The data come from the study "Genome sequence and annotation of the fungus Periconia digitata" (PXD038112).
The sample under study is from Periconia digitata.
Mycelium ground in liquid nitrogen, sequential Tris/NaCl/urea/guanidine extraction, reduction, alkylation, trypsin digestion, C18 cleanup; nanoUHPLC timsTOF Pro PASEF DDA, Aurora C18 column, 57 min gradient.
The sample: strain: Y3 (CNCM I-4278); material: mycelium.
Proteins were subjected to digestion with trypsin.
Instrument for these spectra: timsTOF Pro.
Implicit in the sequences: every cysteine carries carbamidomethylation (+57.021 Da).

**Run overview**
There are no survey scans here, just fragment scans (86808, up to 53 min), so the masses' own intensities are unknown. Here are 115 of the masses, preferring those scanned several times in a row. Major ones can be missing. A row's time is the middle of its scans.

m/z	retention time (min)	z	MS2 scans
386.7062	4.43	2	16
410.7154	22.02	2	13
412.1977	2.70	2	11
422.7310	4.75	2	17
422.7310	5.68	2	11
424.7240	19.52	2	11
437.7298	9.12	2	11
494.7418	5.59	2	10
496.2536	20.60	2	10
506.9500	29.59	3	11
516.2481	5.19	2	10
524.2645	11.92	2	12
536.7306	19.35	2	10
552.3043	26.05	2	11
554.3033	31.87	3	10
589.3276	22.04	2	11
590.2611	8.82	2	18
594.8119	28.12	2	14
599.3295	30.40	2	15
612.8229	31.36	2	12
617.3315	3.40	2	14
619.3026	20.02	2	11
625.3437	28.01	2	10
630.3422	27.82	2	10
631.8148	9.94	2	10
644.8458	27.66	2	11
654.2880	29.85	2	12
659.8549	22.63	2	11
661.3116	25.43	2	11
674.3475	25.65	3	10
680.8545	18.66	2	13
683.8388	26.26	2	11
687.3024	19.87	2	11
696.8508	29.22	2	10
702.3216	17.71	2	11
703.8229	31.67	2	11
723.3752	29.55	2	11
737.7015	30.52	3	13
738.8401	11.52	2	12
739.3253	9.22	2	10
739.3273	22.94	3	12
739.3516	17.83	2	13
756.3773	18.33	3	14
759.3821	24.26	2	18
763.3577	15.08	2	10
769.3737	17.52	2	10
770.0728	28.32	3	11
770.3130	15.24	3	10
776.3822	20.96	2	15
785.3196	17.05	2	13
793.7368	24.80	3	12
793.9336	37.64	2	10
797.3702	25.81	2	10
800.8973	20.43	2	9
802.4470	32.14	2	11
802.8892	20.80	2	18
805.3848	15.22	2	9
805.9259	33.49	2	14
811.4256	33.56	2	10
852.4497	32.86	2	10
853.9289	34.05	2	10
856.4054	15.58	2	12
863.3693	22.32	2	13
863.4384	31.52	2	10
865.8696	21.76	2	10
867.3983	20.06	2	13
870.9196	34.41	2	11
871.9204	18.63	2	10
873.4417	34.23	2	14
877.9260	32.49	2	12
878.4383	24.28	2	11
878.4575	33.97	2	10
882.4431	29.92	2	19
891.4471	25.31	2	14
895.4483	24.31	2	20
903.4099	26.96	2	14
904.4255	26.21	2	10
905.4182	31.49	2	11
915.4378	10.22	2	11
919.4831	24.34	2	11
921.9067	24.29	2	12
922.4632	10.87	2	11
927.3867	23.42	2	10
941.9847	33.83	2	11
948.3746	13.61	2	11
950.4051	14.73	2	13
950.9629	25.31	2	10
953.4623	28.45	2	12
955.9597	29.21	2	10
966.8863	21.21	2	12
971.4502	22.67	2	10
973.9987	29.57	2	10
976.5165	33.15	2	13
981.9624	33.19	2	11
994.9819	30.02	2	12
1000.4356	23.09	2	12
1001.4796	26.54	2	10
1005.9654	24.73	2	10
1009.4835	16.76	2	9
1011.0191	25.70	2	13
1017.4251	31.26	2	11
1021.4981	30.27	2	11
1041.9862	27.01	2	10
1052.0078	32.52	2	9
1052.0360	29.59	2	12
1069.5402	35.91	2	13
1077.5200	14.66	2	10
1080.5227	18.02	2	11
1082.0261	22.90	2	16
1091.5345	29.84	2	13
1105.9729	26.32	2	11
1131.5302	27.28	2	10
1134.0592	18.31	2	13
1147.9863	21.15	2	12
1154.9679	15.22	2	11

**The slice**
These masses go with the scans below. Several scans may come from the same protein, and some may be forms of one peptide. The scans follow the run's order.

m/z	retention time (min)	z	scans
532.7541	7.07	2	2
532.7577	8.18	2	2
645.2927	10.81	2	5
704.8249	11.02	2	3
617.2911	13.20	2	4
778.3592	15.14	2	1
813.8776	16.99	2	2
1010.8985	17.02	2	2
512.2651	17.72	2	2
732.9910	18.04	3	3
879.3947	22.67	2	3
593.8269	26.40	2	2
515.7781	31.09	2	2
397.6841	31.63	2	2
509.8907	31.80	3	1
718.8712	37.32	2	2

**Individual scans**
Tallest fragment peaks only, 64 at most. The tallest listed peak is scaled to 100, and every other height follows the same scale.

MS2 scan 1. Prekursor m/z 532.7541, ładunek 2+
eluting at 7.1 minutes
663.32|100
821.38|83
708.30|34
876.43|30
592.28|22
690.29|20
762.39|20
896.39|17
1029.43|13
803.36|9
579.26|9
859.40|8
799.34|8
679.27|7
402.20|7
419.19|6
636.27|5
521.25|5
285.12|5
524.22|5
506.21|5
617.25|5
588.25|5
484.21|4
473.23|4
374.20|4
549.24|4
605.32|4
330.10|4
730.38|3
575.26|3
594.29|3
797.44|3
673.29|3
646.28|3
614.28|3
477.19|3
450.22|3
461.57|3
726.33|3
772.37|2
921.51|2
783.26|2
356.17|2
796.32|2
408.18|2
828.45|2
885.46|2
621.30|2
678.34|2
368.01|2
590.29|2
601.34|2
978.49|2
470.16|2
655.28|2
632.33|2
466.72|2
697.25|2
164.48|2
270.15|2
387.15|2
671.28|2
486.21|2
Fragment ions: 521.25 = y4; 592.28 = y5; 663.32 = y6; 762.39 = y7; 876.43 = y8; 402.20 = b4; 473.23 = b5; 575.26 = y5-NH3; 646.28 = y6-NH3; 859.40 = y8-NH3; 285.12 = b3-H2O; 614.28 = b7-NH3; 374.20 = a4
Likeliest peptide: STNVAASQMR [99%]

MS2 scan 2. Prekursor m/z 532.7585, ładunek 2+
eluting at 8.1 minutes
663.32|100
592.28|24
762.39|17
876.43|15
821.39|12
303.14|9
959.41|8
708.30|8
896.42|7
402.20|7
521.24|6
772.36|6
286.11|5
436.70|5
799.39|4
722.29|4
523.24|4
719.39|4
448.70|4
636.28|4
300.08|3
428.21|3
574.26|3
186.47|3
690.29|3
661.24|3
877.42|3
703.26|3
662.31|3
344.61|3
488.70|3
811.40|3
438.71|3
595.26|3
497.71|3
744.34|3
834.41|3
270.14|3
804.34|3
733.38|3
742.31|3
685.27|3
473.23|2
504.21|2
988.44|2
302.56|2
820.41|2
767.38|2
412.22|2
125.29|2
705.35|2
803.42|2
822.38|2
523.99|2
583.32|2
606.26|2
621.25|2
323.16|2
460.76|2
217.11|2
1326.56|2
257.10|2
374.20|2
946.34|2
The same precursor as scan 1. Shared peaks include scan 1's b4, b5, y4, y5, y6, y7 and y8.
Fragment ions: 521.24 = y4; 592.28 = y5; 663.32 = y6; 762.39 = y7; 876.43 = y8; 438.71 = y8++; 303.14 = b3; 402.20 = b4; 473.23 = b5; 504.21 = y4-NH3; 574.26 = y5-H2O; 323.16 = y6-H2O++; 374.20 = a4
Likeliest peptide: STNVAASQMR [99%]

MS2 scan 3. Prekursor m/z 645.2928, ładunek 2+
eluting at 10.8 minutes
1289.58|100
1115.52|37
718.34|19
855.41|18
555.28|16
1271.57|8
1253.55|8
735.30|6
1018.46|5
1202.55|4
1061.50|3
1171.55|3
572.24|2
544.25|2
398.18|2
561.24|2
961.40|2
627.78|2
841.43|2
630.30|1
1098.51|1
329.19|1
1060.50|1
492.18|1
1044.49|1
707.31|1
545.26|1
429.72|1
Fragment ions: 329.19 = y3; 555.28 = y5; 718.34 = y6; 855.41 = y7; 1018.46 = y8; 1115.52 = y9; 1202.55 = y10; 572.24 = b5; 735.30 = b6; 961.40 = b8; 544.25 = a5; 707.31 = a6; 1289.58 = precursor; 561.24 = internal PYHY
Likeliest peptide: SSPYHYPEGPR [99%]

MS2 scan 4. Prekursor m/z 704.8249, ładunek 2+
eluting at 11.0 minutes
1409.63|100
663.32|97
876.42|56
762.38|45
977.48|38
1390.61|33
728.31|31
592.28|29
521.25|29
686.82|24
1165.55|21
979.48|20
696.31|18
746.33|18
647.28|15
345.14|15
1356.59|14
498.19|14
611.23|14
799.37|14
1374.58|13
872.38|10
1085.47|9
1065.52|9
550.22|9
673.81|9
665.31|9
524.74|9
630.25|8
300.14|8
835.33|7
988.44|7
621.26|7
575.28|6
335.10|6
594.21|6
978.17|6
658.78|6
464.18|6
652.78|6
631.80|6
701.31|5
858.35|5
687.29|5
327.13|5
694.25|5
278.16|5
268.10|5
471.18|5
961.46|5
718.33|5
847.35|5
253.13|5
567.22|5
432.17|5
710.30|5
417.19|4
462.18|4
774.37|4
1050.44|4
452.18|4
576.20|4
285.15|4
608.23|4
Relative to scan 2, the neutral mass is about 344.13 Da heavier. Shared peaks include that scan's y4, y5, y6, y7 and y8. Shifted by that mass: that scan's b4 to 746.33 (b7 here).
Fragment ions: 521.25 = y4; 592.28 = y5; 663.32 = y6; 762.38 = y7; 876.42 = y8; 977.48 = y9; 1165.55 = y11; 345.14 = b3; 432.17 = b4; 746.33 = b7; 417.19 = y3-NH3; 631.80 = y12-NH3++; 327.13 = b3-H2O; 728.31 = b7-H2O; 799.37 = b8-H2O; 1085.47 = b11-H2O; 718.33 = a7; 696.31 = precursor-NH3++
Likeliest peptide: ENTSTNVAASQMR [99%]

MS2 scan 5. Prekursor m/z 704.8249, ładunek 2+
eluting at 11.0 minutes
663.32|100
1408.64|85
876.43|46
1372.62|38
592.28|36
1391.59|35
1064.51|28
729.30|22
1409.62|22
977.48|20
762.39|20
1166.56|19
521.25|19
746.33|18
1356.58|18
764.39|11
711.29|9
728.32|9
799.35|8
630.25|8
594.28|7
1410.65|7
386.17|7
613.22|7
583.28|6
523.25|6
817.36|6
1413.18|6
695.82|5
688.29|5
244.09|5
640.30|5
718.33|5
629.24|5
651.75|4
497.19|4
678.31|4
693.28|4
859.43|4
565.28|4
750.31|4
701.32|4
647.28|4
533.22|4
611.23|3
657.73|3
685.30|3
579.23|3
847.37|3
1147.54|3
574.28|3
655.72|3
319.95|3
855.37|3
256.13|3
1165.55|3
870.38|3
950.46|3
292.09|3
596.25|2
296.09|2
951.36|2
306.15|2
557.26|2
Same precursor as scan 4 and at about the same time. Shared peaks include scan 4's b7, y4, y5, y6, y7, y8, y9 and y11.
Fragment ions: 306.15 = y2; 521.25 = y4; 592.28 = y5; 663.32 = y6; 762.39 = y7; 876.43 = y8; 977.48 = y9; 1064.51 = y10; 1165.55 = y11; 583.28 = y11++; 640.30 = y12++; 244.09 = b2; 533.22 = b5; 746.33 = b7; 817.36 = b8; 574.28 = y5-H2O; 1147.54 = y11-H2O; 629.24 = b6-H2O; 728.32 = b7-H2O; 729.30 = b7-NH3; 799.35 = b8-H2O; 870.38 = b9-H2O; 718.33 = a7; 695.82 = precursor-H2O++; 1408.64 = precursor
Likeliest peptide: ENTSTNVAASQMR [99%]

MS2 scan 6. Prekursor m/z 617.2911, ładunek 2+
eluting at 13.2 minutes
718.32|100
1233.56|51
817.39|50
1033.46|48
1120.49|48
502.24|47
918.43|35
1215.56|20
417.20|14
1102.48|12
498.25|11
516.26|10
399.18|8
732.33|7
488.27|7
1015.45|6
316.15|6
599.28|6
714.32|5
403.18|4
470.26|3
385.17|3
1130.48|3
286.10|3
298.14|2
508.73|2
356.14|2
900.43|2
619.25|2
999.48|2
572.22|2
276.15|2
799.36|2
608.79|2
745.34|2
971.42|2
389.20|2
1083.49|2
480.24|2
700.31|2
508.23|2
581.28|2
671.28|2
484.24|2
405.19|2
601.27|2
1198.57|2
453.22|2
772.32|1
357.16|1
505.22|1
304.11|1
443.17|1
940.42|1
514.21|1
Fragment ions: 405.19 = y3; 502.24 = y4; 718.32 = y6; 817.39 = y7; 918.43 = y8; 1033.46 = y9; 1120.49 = y10; 316.15 = b3; 417.20 = b4; 516.26 = b5; 732.33 = b7; 484.24 = y4-H2O; 700.31 = y6-H2O; 900.43 = y8-H2O; 1015.45 = y9-H2O; 508.23 = y9-H2O++; 508.73 = y9-NH3++; 1102.48 = y10-H2O; 298.14 = b3-H2O; 399.18 = b4-H2O; 498.25 = b5-H2O; 714.32 = b7-H2O; 940.42 = b9-H2O; 389.20 = a4; 488.27 = a5; 304.11 = internal SDT; 403.18 = internal SDTV; 443.17 = internal TDPE
Likeliest peptide: LSDTVTDPEEK [99%]

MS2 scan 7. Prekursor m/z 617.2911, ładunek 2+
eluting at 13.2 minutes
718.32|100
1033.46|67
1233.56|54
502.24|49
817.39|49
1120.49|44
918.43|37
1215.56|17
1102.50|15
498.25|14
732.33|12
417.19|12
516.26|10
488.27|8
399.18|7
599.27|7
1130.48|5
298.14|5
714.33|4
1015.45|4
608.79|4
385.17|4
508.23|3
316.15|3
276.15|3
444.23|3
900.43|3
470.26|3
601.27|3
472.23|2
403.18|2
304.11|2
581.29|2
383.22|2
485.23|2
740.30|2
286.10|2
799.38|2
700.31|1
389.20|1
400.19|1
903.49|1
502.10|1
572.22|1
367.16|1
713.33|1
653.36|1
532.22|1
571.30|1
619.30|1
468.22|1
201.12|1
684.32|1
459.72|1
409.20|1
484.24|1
Same precursor as scan 6 and at about the same time. The peaks in common include scan 6's b5, b7, y4, y6, y7, y8, y9 and y10.
Fragment ions: 276.15 = y2; 502.24 = y4; 718.32 = y6; 817.39 = y7; 918.43 = y8; 459.72 = y8++; 1033.46 = y9; 1120.49 = y10; 201.12 = b2; 316.15 = b3; 417.19 = b4; 516.26 = b5; 732.33 = b7; 484.24 = y4-H2O; 599.27 = y5-H2O; 700.31 = y6-H2O; 799.38 = y7-H2O; 400.19 = y7-H2O++; 900.43 = y8-H2O; 1015.45 = y9-H2O; 508.23 = y9-H2O++; 298.14 = b3-H2O; 399.18 = b4-H2O; 498.25 = b5-H2O; 714.33 = b7-H2O; 389.20 = a4; 488.27 = a5; 403.18 = internal SDTV
Likeliest peptide: LSDTVTDPEEK [99%]

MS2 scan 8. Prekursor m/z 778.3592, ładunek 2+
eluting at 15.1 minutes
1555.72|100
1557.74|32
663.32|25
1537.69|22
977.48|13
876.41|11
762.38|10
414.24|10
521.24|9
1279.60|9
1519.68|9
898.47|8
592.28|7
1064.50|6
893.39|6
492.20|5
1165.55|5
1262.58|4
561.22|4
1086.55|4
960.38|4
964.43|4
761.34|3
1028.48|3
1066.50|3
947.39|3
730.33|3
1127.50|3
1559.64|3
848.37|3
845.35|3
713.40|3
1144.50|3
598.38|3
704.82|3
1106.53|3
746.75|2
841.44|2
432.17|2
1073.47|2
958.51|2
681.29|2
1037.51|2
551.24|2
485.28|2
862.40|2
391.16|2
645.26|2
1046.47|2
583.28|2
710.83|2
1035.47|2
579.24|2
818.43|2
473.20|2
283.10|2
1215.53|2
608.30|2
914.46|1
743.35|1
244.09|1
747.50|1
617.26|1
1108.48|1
Compared with scan 4, this peptide measures about 147.07 Da heavier. The peaks in common include scan 4's y4, y5, y6, y7, y9 and y11. Moved by the same mass: scan 4's b3 to 492.20 (b4 here), b4 to 579.24 (b5 here), b7 to 893.39 (b8 here).
Fragment ions: 521.24 = y4; 592.28 = y5; 663.32 = y6; 762.38 = y7; 977.48 = y9; 1064.50 = y10; 1165.55 = y11; 583.28 = y11++; 1279.60 = y12; 704.82 = y13++; 391.16 = b3; 492.20 = b4; 579.24 = b5; 893.39 = b8; 964.43 = b9; 1035.47 = b10; 1262.58 = y12-NH3; 561.22 = b5-H2O; 947.39 = b9-NH3; 551.24 = a5; 432.17 = internal ENTS
Likeliest peptide: FENTSTNVAASQMR [99%]

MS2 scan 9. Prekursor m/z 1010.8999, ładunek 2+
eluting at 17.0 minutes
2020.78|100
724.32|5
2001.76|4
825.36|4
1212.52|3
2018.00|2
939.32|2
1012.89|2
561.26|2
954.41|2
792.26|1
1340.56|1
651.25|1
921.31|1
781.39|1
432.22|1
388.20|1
Fragment ions: 432.22 = y3; 561.26 = y4; 724.32 = y5; 825.36 = y6; 954.41 = y7; 1340.56 = y10; 939.32 = b8; 792.26 = b7-H2O; 921.31 = b8-H2O; 2020.78 = precursor
Likeliest peptide: DEGSYEEEQETYEQER [90%]

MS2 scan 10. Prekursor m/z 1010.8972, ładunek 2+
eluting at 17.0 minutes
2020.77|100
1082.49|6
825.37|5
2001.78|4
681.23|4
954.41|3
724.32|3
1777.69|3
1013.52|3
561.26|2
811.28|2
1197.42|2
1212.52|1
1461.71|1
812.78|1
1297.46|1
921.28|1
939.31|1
The same precursor as scan 9 and at about the same time. Recurring here: scan 9's b8, y4, y5, y6 and y7.
Fragment ions: 561.26 = y4; 724.32 = y5; 825.37 = y6; 954.41 = y7; 1082.49 = y8; 681.23 = b6; 939.31 = b8; 1297.46 = b11; 2020.77 = precursor
Likeliest peptide: DEGSYEEEQETYEQER [90%]

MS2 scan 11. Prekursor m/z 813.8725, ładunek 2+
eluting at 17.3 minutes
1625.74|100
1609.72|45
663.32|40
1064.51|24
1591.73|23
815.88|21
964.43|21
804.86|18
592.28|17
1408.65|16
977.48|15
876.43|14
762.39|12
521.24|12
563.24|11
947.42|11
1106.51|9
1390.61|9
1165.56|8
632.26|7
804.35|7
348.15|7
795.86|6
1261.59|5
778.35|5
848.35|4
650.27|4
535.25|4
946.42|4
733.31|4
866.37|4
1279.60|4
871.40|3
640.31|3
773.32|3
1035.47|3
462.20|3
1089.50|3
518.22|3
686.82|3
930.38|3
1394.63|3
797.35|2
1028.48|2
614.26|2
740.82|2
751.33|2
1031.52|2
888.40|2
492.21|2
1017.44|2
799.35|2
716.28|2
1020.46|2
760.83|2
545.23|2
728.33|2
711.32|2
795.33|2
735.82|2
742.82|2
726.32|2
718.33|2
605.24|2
Against scan 8, the neutral mass is about 71.03 Da heavier. Recurring here: that scan's y4, y5, y6, y7, y9, y10, y11 and y12. Moved by the same mass: scan 8's b3 to 462.20 (b4 here), b5 to 650.27 (b6 here), b8 to 964.43 (b9 here), b9 to 1035.47 (b10 here), b10 to 1106.51 (b11 here).
Fragment ions: 521.24 = y4; 592.28 = y5; 663.32 = y6; 762.39 = y7; 876.43 = y8; 977.48 = y9; 1064.51 = y10; 1165.56 = y11; 1279.60 = y12; 640.31 = y12++; 1408.65 = y13; 348.15 = b3; 462.20 = b4; 563.24 = b5; 650.27 = b6; 751.33 = b7; 964.43 = b9; 1035.47 = b10; 1106.51 = b11; 1261.59 = y12-H2O; 545.23 = b5-H2O; 632.26 = b6-H2O; 733.31 = b7-H2O; 848.35 = b8-NH3; 946.42 = b9-H2O; 947.42 = b9-NH3; 535.25 = a5; 804.86 = precursor-H2O++; 492.21 = internal FENT
Likeliest peptide: AFENTSTNVAASQMR [99%]

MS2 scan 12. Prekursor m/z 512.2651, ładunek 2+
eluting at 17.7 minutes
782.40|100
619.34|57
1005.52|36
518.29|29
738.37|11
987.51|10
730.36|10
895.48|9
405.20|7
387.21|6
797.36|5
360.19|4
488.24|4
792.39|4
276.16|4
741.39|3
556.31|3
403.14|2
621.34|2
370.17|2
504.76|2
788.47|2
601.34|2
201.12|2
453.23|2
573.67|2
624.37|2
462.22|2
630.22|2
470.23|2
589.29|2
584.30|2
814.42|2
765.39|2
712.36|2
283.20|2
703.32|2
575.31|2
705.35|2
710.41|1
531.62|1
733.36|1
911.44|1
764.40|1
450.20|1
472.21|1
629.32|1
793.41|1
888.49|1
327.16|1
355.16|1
Fragment ions: 276.16 = y2; 405.20 = y3; 518.29 = y4; 782.40 = y6; 895.48 = y7; 619.34 = b5; 764.40 = y6-H2O; 387.21 = b3-H2O; 488.24 = b4-H2O; 601.34 = b5-H2O; 730.36 = b6-H2O
Likeliest peptide: QIYTLETR [90%]

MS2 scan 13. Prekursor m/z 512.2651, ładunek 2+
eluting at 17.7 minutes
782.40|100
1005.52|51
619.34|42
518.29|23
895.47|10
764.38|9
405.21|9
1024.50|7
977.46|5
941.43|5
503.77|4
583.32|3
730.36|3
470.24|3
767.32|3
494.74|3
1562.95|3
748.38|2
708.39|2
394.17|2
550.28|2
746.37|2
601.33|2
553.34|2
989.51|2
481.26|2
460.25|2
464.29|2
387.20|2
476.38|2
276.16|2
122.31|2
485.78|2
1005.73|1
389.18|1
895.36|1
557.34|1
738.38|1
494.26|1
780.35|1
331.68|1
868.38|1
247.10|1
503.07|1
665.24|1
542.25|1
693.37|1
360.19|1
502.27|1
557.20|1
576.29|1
Same precursor as scan 12 and at about the same time. Recurring here: scan 12's b5, y2, y4, y6 and y7.
Fragment ions: 276.16 = y2; 518.29 = y4; 782.40 = y6; 895.47 = y7; 405.21 = b3; 619.34 = b5; 748.38 = b6; 764.38 = y6-H2O; 387.20 = b3-H2O; 601.33 = b5-H2O; 730.36 = b6-H2O
Likeliest peptide: QIYTLETR [90%]

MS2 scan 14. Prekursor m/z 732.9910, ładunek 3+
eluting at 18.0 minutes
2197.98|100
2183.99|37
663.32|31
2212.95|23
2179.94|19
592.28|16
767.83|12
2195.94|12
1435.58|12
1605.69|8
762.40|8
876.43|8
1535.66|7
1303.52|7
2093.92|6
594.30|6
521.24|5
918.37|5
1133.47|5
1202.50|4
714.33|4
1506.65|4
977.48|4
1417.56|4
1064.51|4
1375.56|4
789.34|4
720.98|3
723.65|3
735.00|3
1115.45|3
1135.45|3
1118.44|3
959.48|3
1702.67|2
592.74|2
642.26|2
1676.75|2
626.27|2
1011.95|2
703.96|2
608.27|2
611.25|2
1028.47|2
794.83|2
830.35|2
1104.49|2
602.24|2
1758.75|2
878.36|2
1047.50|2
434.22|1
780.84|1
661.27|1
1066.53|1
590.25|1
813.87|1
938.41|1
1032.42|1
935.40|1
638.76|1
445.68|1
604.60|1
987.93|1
Against scan 11, the neutral mass is about 570.22 Da heavier. Shared peaks include scan 11's y4, y5, y6, y7, y8, y9 and y10. Shifted by that mass: that scan's b3 to 918.37 (b8 here), b4 to 1032.42 (b9 here), b5 to 1133.47 (b10 here), b10 to 1605.69 (b15 here), b11 to 1676.75 (b16 here).
Fragment ions: 434.22 = y3; 521.24 = y4; 592.28 = y5; 663.32 = y6; 762.40 = y7; 876.43 = y8; 977.48 = y9; 1064.51 = y10; 813.87 = y15++; 642.26 = b6; 789.34 = b7; 918.37 = b8; 1032.42 = b9; 1133.47 = b10; 661.27 = b12++; 1435.58 = b13; 767.83 = b14++; 1605.69 = b15; 1676.75 = b16; 1011.95 = b19++; 959.48 = y9-H2O; 1047.50 = y10-NH3; 1115.45 = b10-H2O; 1202.50 = b11-H2O; 602.24 = b11-NH3++; 1303.52 = b12-H2O; 1417.56 = b13-H2O; 794.83 = b15-NH3++; 830.35 = b16-NH3++
Likeliest peptide: SQSHMAFENTSTNVAASQMR [99%]

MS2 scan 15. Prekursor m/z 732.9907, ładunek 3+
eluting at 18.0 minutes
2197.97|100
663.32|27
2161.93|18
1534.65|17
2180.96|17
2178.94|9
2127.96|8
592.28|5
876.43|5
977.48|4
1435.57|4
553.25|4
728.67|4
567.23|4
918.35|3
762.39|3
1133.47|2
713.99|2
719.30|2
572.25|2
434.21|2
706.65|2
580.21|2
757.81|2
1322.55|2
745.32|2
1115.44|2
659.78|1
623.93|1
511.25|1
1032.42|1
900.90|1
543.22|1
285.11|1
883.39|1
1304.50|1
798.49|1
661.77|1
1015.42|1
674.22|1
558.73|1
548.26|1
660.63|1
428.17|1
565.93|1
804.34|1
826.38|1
The same precursor as scan 14 and at about the same time. Recurring here: scan 14's b10, b13, y3, y5, y6, y7, y8 and y9.
Fragment ions: 434.21 = y3; 592.28 = y5; 663.32 = y6; 762.39 = y7; 876.43 = y8; 977.48 = y9; 918.35 = b8; 1032.42 = b9; 1133.47 = b10; 567.23 = b10++; 1435.57 = b13; 1534.65 = b14; 1115.44 = b10-H2O; 558.73 = b10-NH3++; 1304.50 = b12-NH3
Likeliest peptide: SQSHMAFENTSTNVAASQMR [90%]

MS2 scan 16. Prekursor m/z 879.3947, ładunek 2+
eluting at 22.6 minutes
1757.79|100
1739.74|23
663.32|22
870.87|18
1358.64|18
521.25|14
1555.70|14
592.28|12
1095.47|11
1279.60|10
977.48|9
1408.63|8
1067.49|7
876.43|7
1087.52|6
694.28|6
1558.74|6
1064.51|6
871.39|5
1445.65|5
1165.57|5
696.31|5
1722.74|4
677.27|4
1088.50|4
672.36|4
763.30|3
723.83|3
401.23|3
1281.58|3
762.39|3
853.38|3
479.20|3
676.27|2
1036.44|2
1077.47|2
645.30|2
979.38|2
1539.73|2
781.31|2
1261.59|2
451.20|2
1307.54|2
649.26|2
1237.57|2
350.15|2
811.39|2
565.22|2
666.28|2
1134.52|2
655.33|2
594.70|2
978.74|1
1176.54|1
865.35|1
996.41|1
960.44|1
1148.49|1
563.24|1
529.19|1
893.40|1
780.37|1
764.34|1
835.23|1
Compared with scan 11, this peptide measures about 131.04 Da heavier. Shared peaks include that scan's y6, y7, y8, y9, y10, y11, y12 and y13. Moved by the same mass: that scan's b3 to 479.20 (b4 here), b5 to 694.28 (b6 here), b6 to 781.31 (b7 here), b9 to 1095.47 (b10 here), b11 to 1237.57 (b12 here).
Fragment ions: 521.25 = y4; 592.28 = y5; 663.32 = y6; 762.39 = y7; 876.43 = y8; 977.48 = y9; 1064.51 = y10; 1165.57 = y11; 1279.60 = y12; 1408.63 = y13; 1555.70 = y14; 350.15 = b3; 479.20 = b4; 694.28 = b6; 781.31 = b7; 996.41 = b9; 1095.47 = b10; 1237.57 = b12; 645.30 = y6-H2O; 960.44 = y9-NH3; 1261.59 = y12-H2O; 696.31 = y13-NH3++; 676.27 = b6-H2O; 677.27 = b6-NH3; 763.30 = b7-H2O; 865.35 = b8-NH3; 979.38 = b9-NH3; 1077.47 = b10-H2O; 1148.49 = b11-H2O; 1307.54 = b13-NH3; 451.20 = a4; 870.87 = precursor-NH3++; 1757.79 = precursor
Likeliest peptide: MAFENTSTNVAASQMR [99%]

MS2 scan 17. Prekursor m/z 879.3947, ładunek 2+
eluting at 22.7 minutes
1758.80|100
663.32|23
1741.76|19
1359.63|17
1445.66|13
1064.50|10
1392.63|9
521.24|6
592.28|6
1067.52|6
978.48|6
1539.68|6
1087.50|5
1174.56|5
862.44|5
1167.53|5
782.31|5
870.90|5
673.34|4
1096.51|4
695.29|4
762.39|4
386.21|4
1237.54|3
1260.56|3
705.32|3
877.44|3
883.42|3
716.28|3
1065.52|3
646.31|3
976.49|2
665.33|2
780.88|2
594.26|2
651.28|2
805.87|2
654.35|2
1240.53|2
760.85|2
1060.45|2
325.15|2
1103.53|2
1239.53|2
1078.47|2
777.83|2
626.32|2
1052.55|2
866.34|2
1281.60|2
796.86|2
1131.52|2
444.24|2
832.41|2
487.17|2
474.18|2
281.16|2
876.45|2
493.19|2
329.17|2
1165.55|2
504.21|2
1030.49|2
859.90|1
The same precursor as scan 16 and at about the same time. Shared peaks include that scan's b12, y4, y5, y6, y7, y10 and y11.
Fragment ions: 521.24 = y4; 592.28 = y5; 663.32 = y6; 762.39 = y7; 1064.50 = y10; 1165.55 = y11; 1237.54 = b12; 504.21 = y4-NH3
Likeliest peptide: MAFENTSTNVAASQMR [90%]

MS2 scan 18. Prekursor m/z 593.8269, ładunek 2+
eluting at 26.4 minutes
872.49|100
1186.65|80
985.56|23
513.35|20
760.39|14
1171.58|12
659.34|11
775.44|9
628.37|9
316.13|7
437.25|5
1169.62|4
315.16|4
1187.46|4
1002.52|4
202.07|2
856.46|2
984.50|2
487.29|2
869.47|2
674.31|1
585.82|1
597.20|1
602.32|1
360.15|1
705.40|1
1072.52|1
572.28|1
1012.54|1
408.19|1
Fragment ions: 513.35 = y4; 628.37 = y5; 775.44 = y6; 872.49 = y7; 315.16 = b3; 674.31 = b6; 1012.54 = b9; 1186.65 = precursor; 360.15 = internal PFD
Likeliest peptide: SNLPFDPLKR [90%]

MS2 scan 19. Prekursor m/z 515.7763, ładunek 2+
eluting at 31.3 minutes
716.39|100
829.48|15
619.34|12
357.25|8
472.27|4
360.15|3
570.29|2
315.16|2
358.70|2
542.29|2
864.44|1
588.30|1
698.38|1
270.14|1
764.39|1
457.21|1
Compared with scan 18, the neutral mass is about 156.10 Da lighter. Recurring here: that scan's b3. Shifted by that mass: scan 18's y4 to 357.25 (y3 here), y5 to 472.27 (y4 here), y6 to 619.34 (y5 here), y7 to 716.39 (y6 here).
Fragment ions: 357.25 = y3; 472.27 = y4; 619.34 = y5; 716.39 = y6; 358.70 = y6++; 829.48 = y7; 315.16 = b3; 698.38 = y6-H2O; 360.15 = internal PFD; 457.21 = internal PFDP; 570.29 = internal PFDPL
Likeliest peptide: SNLPFDPLK [99%]

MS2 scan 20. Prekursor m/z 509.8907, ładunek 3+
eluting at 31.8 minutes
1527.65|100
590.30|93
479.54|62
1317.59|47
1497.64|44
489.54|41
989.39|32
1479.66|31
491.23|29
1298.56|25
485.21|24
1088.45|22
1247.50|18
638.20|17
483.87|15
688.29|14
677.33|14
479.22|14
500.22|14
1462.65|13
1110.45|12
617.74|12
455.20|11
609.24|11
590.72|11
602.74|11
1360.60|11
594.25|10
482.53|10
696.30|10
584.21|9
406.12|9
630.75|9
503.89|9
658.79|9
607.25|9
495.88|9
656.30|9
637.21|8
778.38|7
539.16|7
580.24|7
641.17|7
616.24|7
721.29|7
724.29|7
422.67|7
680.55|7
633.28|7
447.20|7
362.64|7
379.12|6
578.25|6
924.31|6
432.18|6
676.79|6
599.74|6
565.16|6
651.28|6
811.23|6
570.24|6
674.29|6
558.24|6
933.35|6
Fragment ions: no ion series assigned
Likeliest peptide: unassigned

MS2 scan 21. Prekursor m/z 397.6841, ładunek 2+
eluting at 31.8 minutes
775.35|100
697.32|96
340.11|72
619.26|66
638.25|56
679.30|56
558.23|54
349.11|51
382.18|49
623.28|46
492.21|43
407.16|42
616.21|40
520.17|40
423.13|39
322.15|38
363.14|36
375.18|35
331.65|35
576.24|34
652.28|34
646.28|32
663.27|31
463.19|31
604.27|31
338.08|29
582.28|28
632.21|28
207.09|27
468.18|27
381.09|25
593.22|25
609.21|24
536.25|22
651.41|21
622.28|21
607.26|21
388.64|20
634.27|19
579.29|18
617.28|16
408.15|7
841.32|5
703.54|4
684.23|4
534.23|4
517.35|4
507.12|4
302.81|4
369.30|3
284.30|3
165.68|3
Fragment ions: no ion series assigned
Likeliest peptide: unknown

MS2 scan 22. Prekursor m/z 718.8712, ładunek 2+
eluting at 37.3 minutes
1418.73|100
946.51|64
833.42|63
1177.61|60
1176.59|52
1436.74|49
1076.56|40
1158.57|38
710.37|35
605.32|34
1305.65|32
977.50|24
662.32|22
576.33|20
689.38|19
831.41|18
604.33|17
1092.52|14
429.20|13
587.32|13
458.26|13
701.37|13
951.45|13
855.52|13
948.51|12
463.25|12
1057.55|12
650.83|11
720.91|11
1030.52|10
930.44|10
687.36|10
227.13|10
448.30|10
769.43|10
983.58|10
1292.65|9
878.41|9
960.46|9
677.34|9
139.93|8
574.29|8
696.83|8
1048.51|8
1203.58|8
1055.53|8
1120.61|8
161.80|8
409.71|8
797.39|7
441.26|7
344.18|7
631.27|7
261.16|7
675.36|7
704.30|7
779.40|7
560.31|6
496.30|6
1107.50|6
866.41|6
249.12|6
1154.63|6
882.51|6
Fragment ions: 605.32 = y5; 833.42 = y7; 946.51 = y8; 1176.59 = y10; 662.32 = y11++; 261.16 = b2; 604.33 = b5; 1048.51 = b9; 1057.55 = y9-H2O; 1158.57 = y10-H2O; 1305.65 = y11-H2O; 1030.52 = b9-H2O; 710.37 = precursor-NH3++; 1436.74 = precursor; 344.18 = internal TEL
Likeliest peptide: LFTELLDSELEK [90%]

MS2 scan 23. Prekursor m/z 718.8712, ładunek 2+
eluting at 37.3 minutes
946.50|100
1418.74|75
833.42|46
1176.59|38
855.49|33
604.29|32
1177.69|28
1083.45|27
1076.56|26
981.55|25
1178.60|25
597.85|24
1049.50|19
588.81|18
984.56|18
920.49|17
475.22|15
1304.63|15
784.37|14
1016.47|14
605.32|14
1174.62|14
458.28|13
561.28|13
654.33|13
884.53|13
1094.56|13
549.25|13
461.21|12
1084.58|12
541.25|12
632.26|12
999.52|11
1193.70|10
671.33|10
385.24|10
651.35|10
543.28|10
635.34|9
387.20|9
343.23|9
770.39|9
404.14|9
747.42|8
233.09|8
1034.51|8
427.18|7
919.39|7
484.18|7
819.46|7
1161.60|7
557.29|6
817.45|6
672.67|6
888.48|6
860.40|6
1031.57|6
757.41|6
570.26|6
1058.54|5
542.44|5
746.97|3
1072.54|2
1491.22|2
Same precursor as scan 22 and at about the same time. Shared peaks include scan 22's y7, y8 and y10.
Fragment ions: 833.42 = y7; 946.50 = y8; 1176.59 = y10; 588.81 = y10++; 1161.60 = b10
Likeliest peptide: LFTELLDSELEK [90%]

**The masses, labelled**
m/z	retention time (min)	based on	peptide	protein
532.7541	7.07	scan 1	STNVAASQMR	UTP--glucose-1-phosphate uridylyltransferase (A0A9W4UDY4)
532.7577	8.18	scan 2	STNVAASQMR	UTP--glucose-1-phosphate uridylyltransferase (A0A9W4UDY4)
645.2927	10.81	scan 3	SSPYHYPEGPR	Uncharacterized protein (A0A9W4UQ37)
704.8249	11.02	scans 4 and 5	ENTSTNVAASQMR	UTP--glucose-1-phosphate uridylyltransferase (A0A9W4UDY4)
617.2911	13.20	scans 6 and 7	LSDTVTDPEEK	UTP--glucose-1-phosphate uridylyltransferase (A0A9W4UDY4)
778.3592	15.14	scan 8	FENTSTNVAASQMR	UTP--glucose-1-phosphate uridylyltransferase (A0A9W4UDY4)
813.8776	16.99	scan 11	AFENTSTNVAASQMR	UTP--glucose-1-phosphate uridylyltransferase (A0A9W4UDY4)
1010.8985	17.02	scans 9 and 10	DEGSYEEEQETYEQER	SPX domain-containing protein (A0A9W4U1T8)
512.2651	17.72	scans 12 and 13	QIYTLETR	SPX domain-containing protein (A0A9W4U1T8)
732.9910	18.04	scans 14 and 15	SQSHMAFENTSTNVAASQMR	UTP--glucose-1-phosphate uridylyltransferase (A0A9W4UDY4)
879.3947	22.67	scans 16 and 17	MAFENTSTNVAASQMR	UTP--glucose-1-phosphate uridylyltransferase (A0A9W4UDY4)
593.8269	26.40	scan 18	SNLPFDPLKR	Uncharacterized protein (A0A9W4UQ37)
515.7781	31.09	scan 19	SNLPFDPLK	Uncharacterized protein (A0A9W4UQ37)
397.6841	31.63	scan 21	no label	-
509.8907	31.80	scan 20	no label	-
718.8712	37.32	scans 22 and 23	LFTELLDSELEK	SPX domain-containing protein (A0A9W4U1T8)

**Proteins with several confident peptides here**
- Scans 1, 2, 4, 5, 6, 7, 8, 11, 14, 15, 16 and 17: 7 peptides of UTP--glucose-1-phosphate uridylyltransferase (PDIGIT_LOCUS7501, A0A9W4UDY4). These scans cover residues 27-46 and 52-62 of its 518 residues.
- Scans 3, 18 and 19: 3 peptides of Uncharacterized protein (PDIGIT_LOCUS11436, A0A9W4UQ37). These scans cover residues 71-91 of its 115 residues.
- Scans 9, 10, 12, 13, 22 and 23: 3 peptides of SPX domain-containing protein (PDIGIT_LOCUS1451, A0A9W4U1T8). These scans cover residues 28-35, 61-72 and 94-109 of its 853 residues.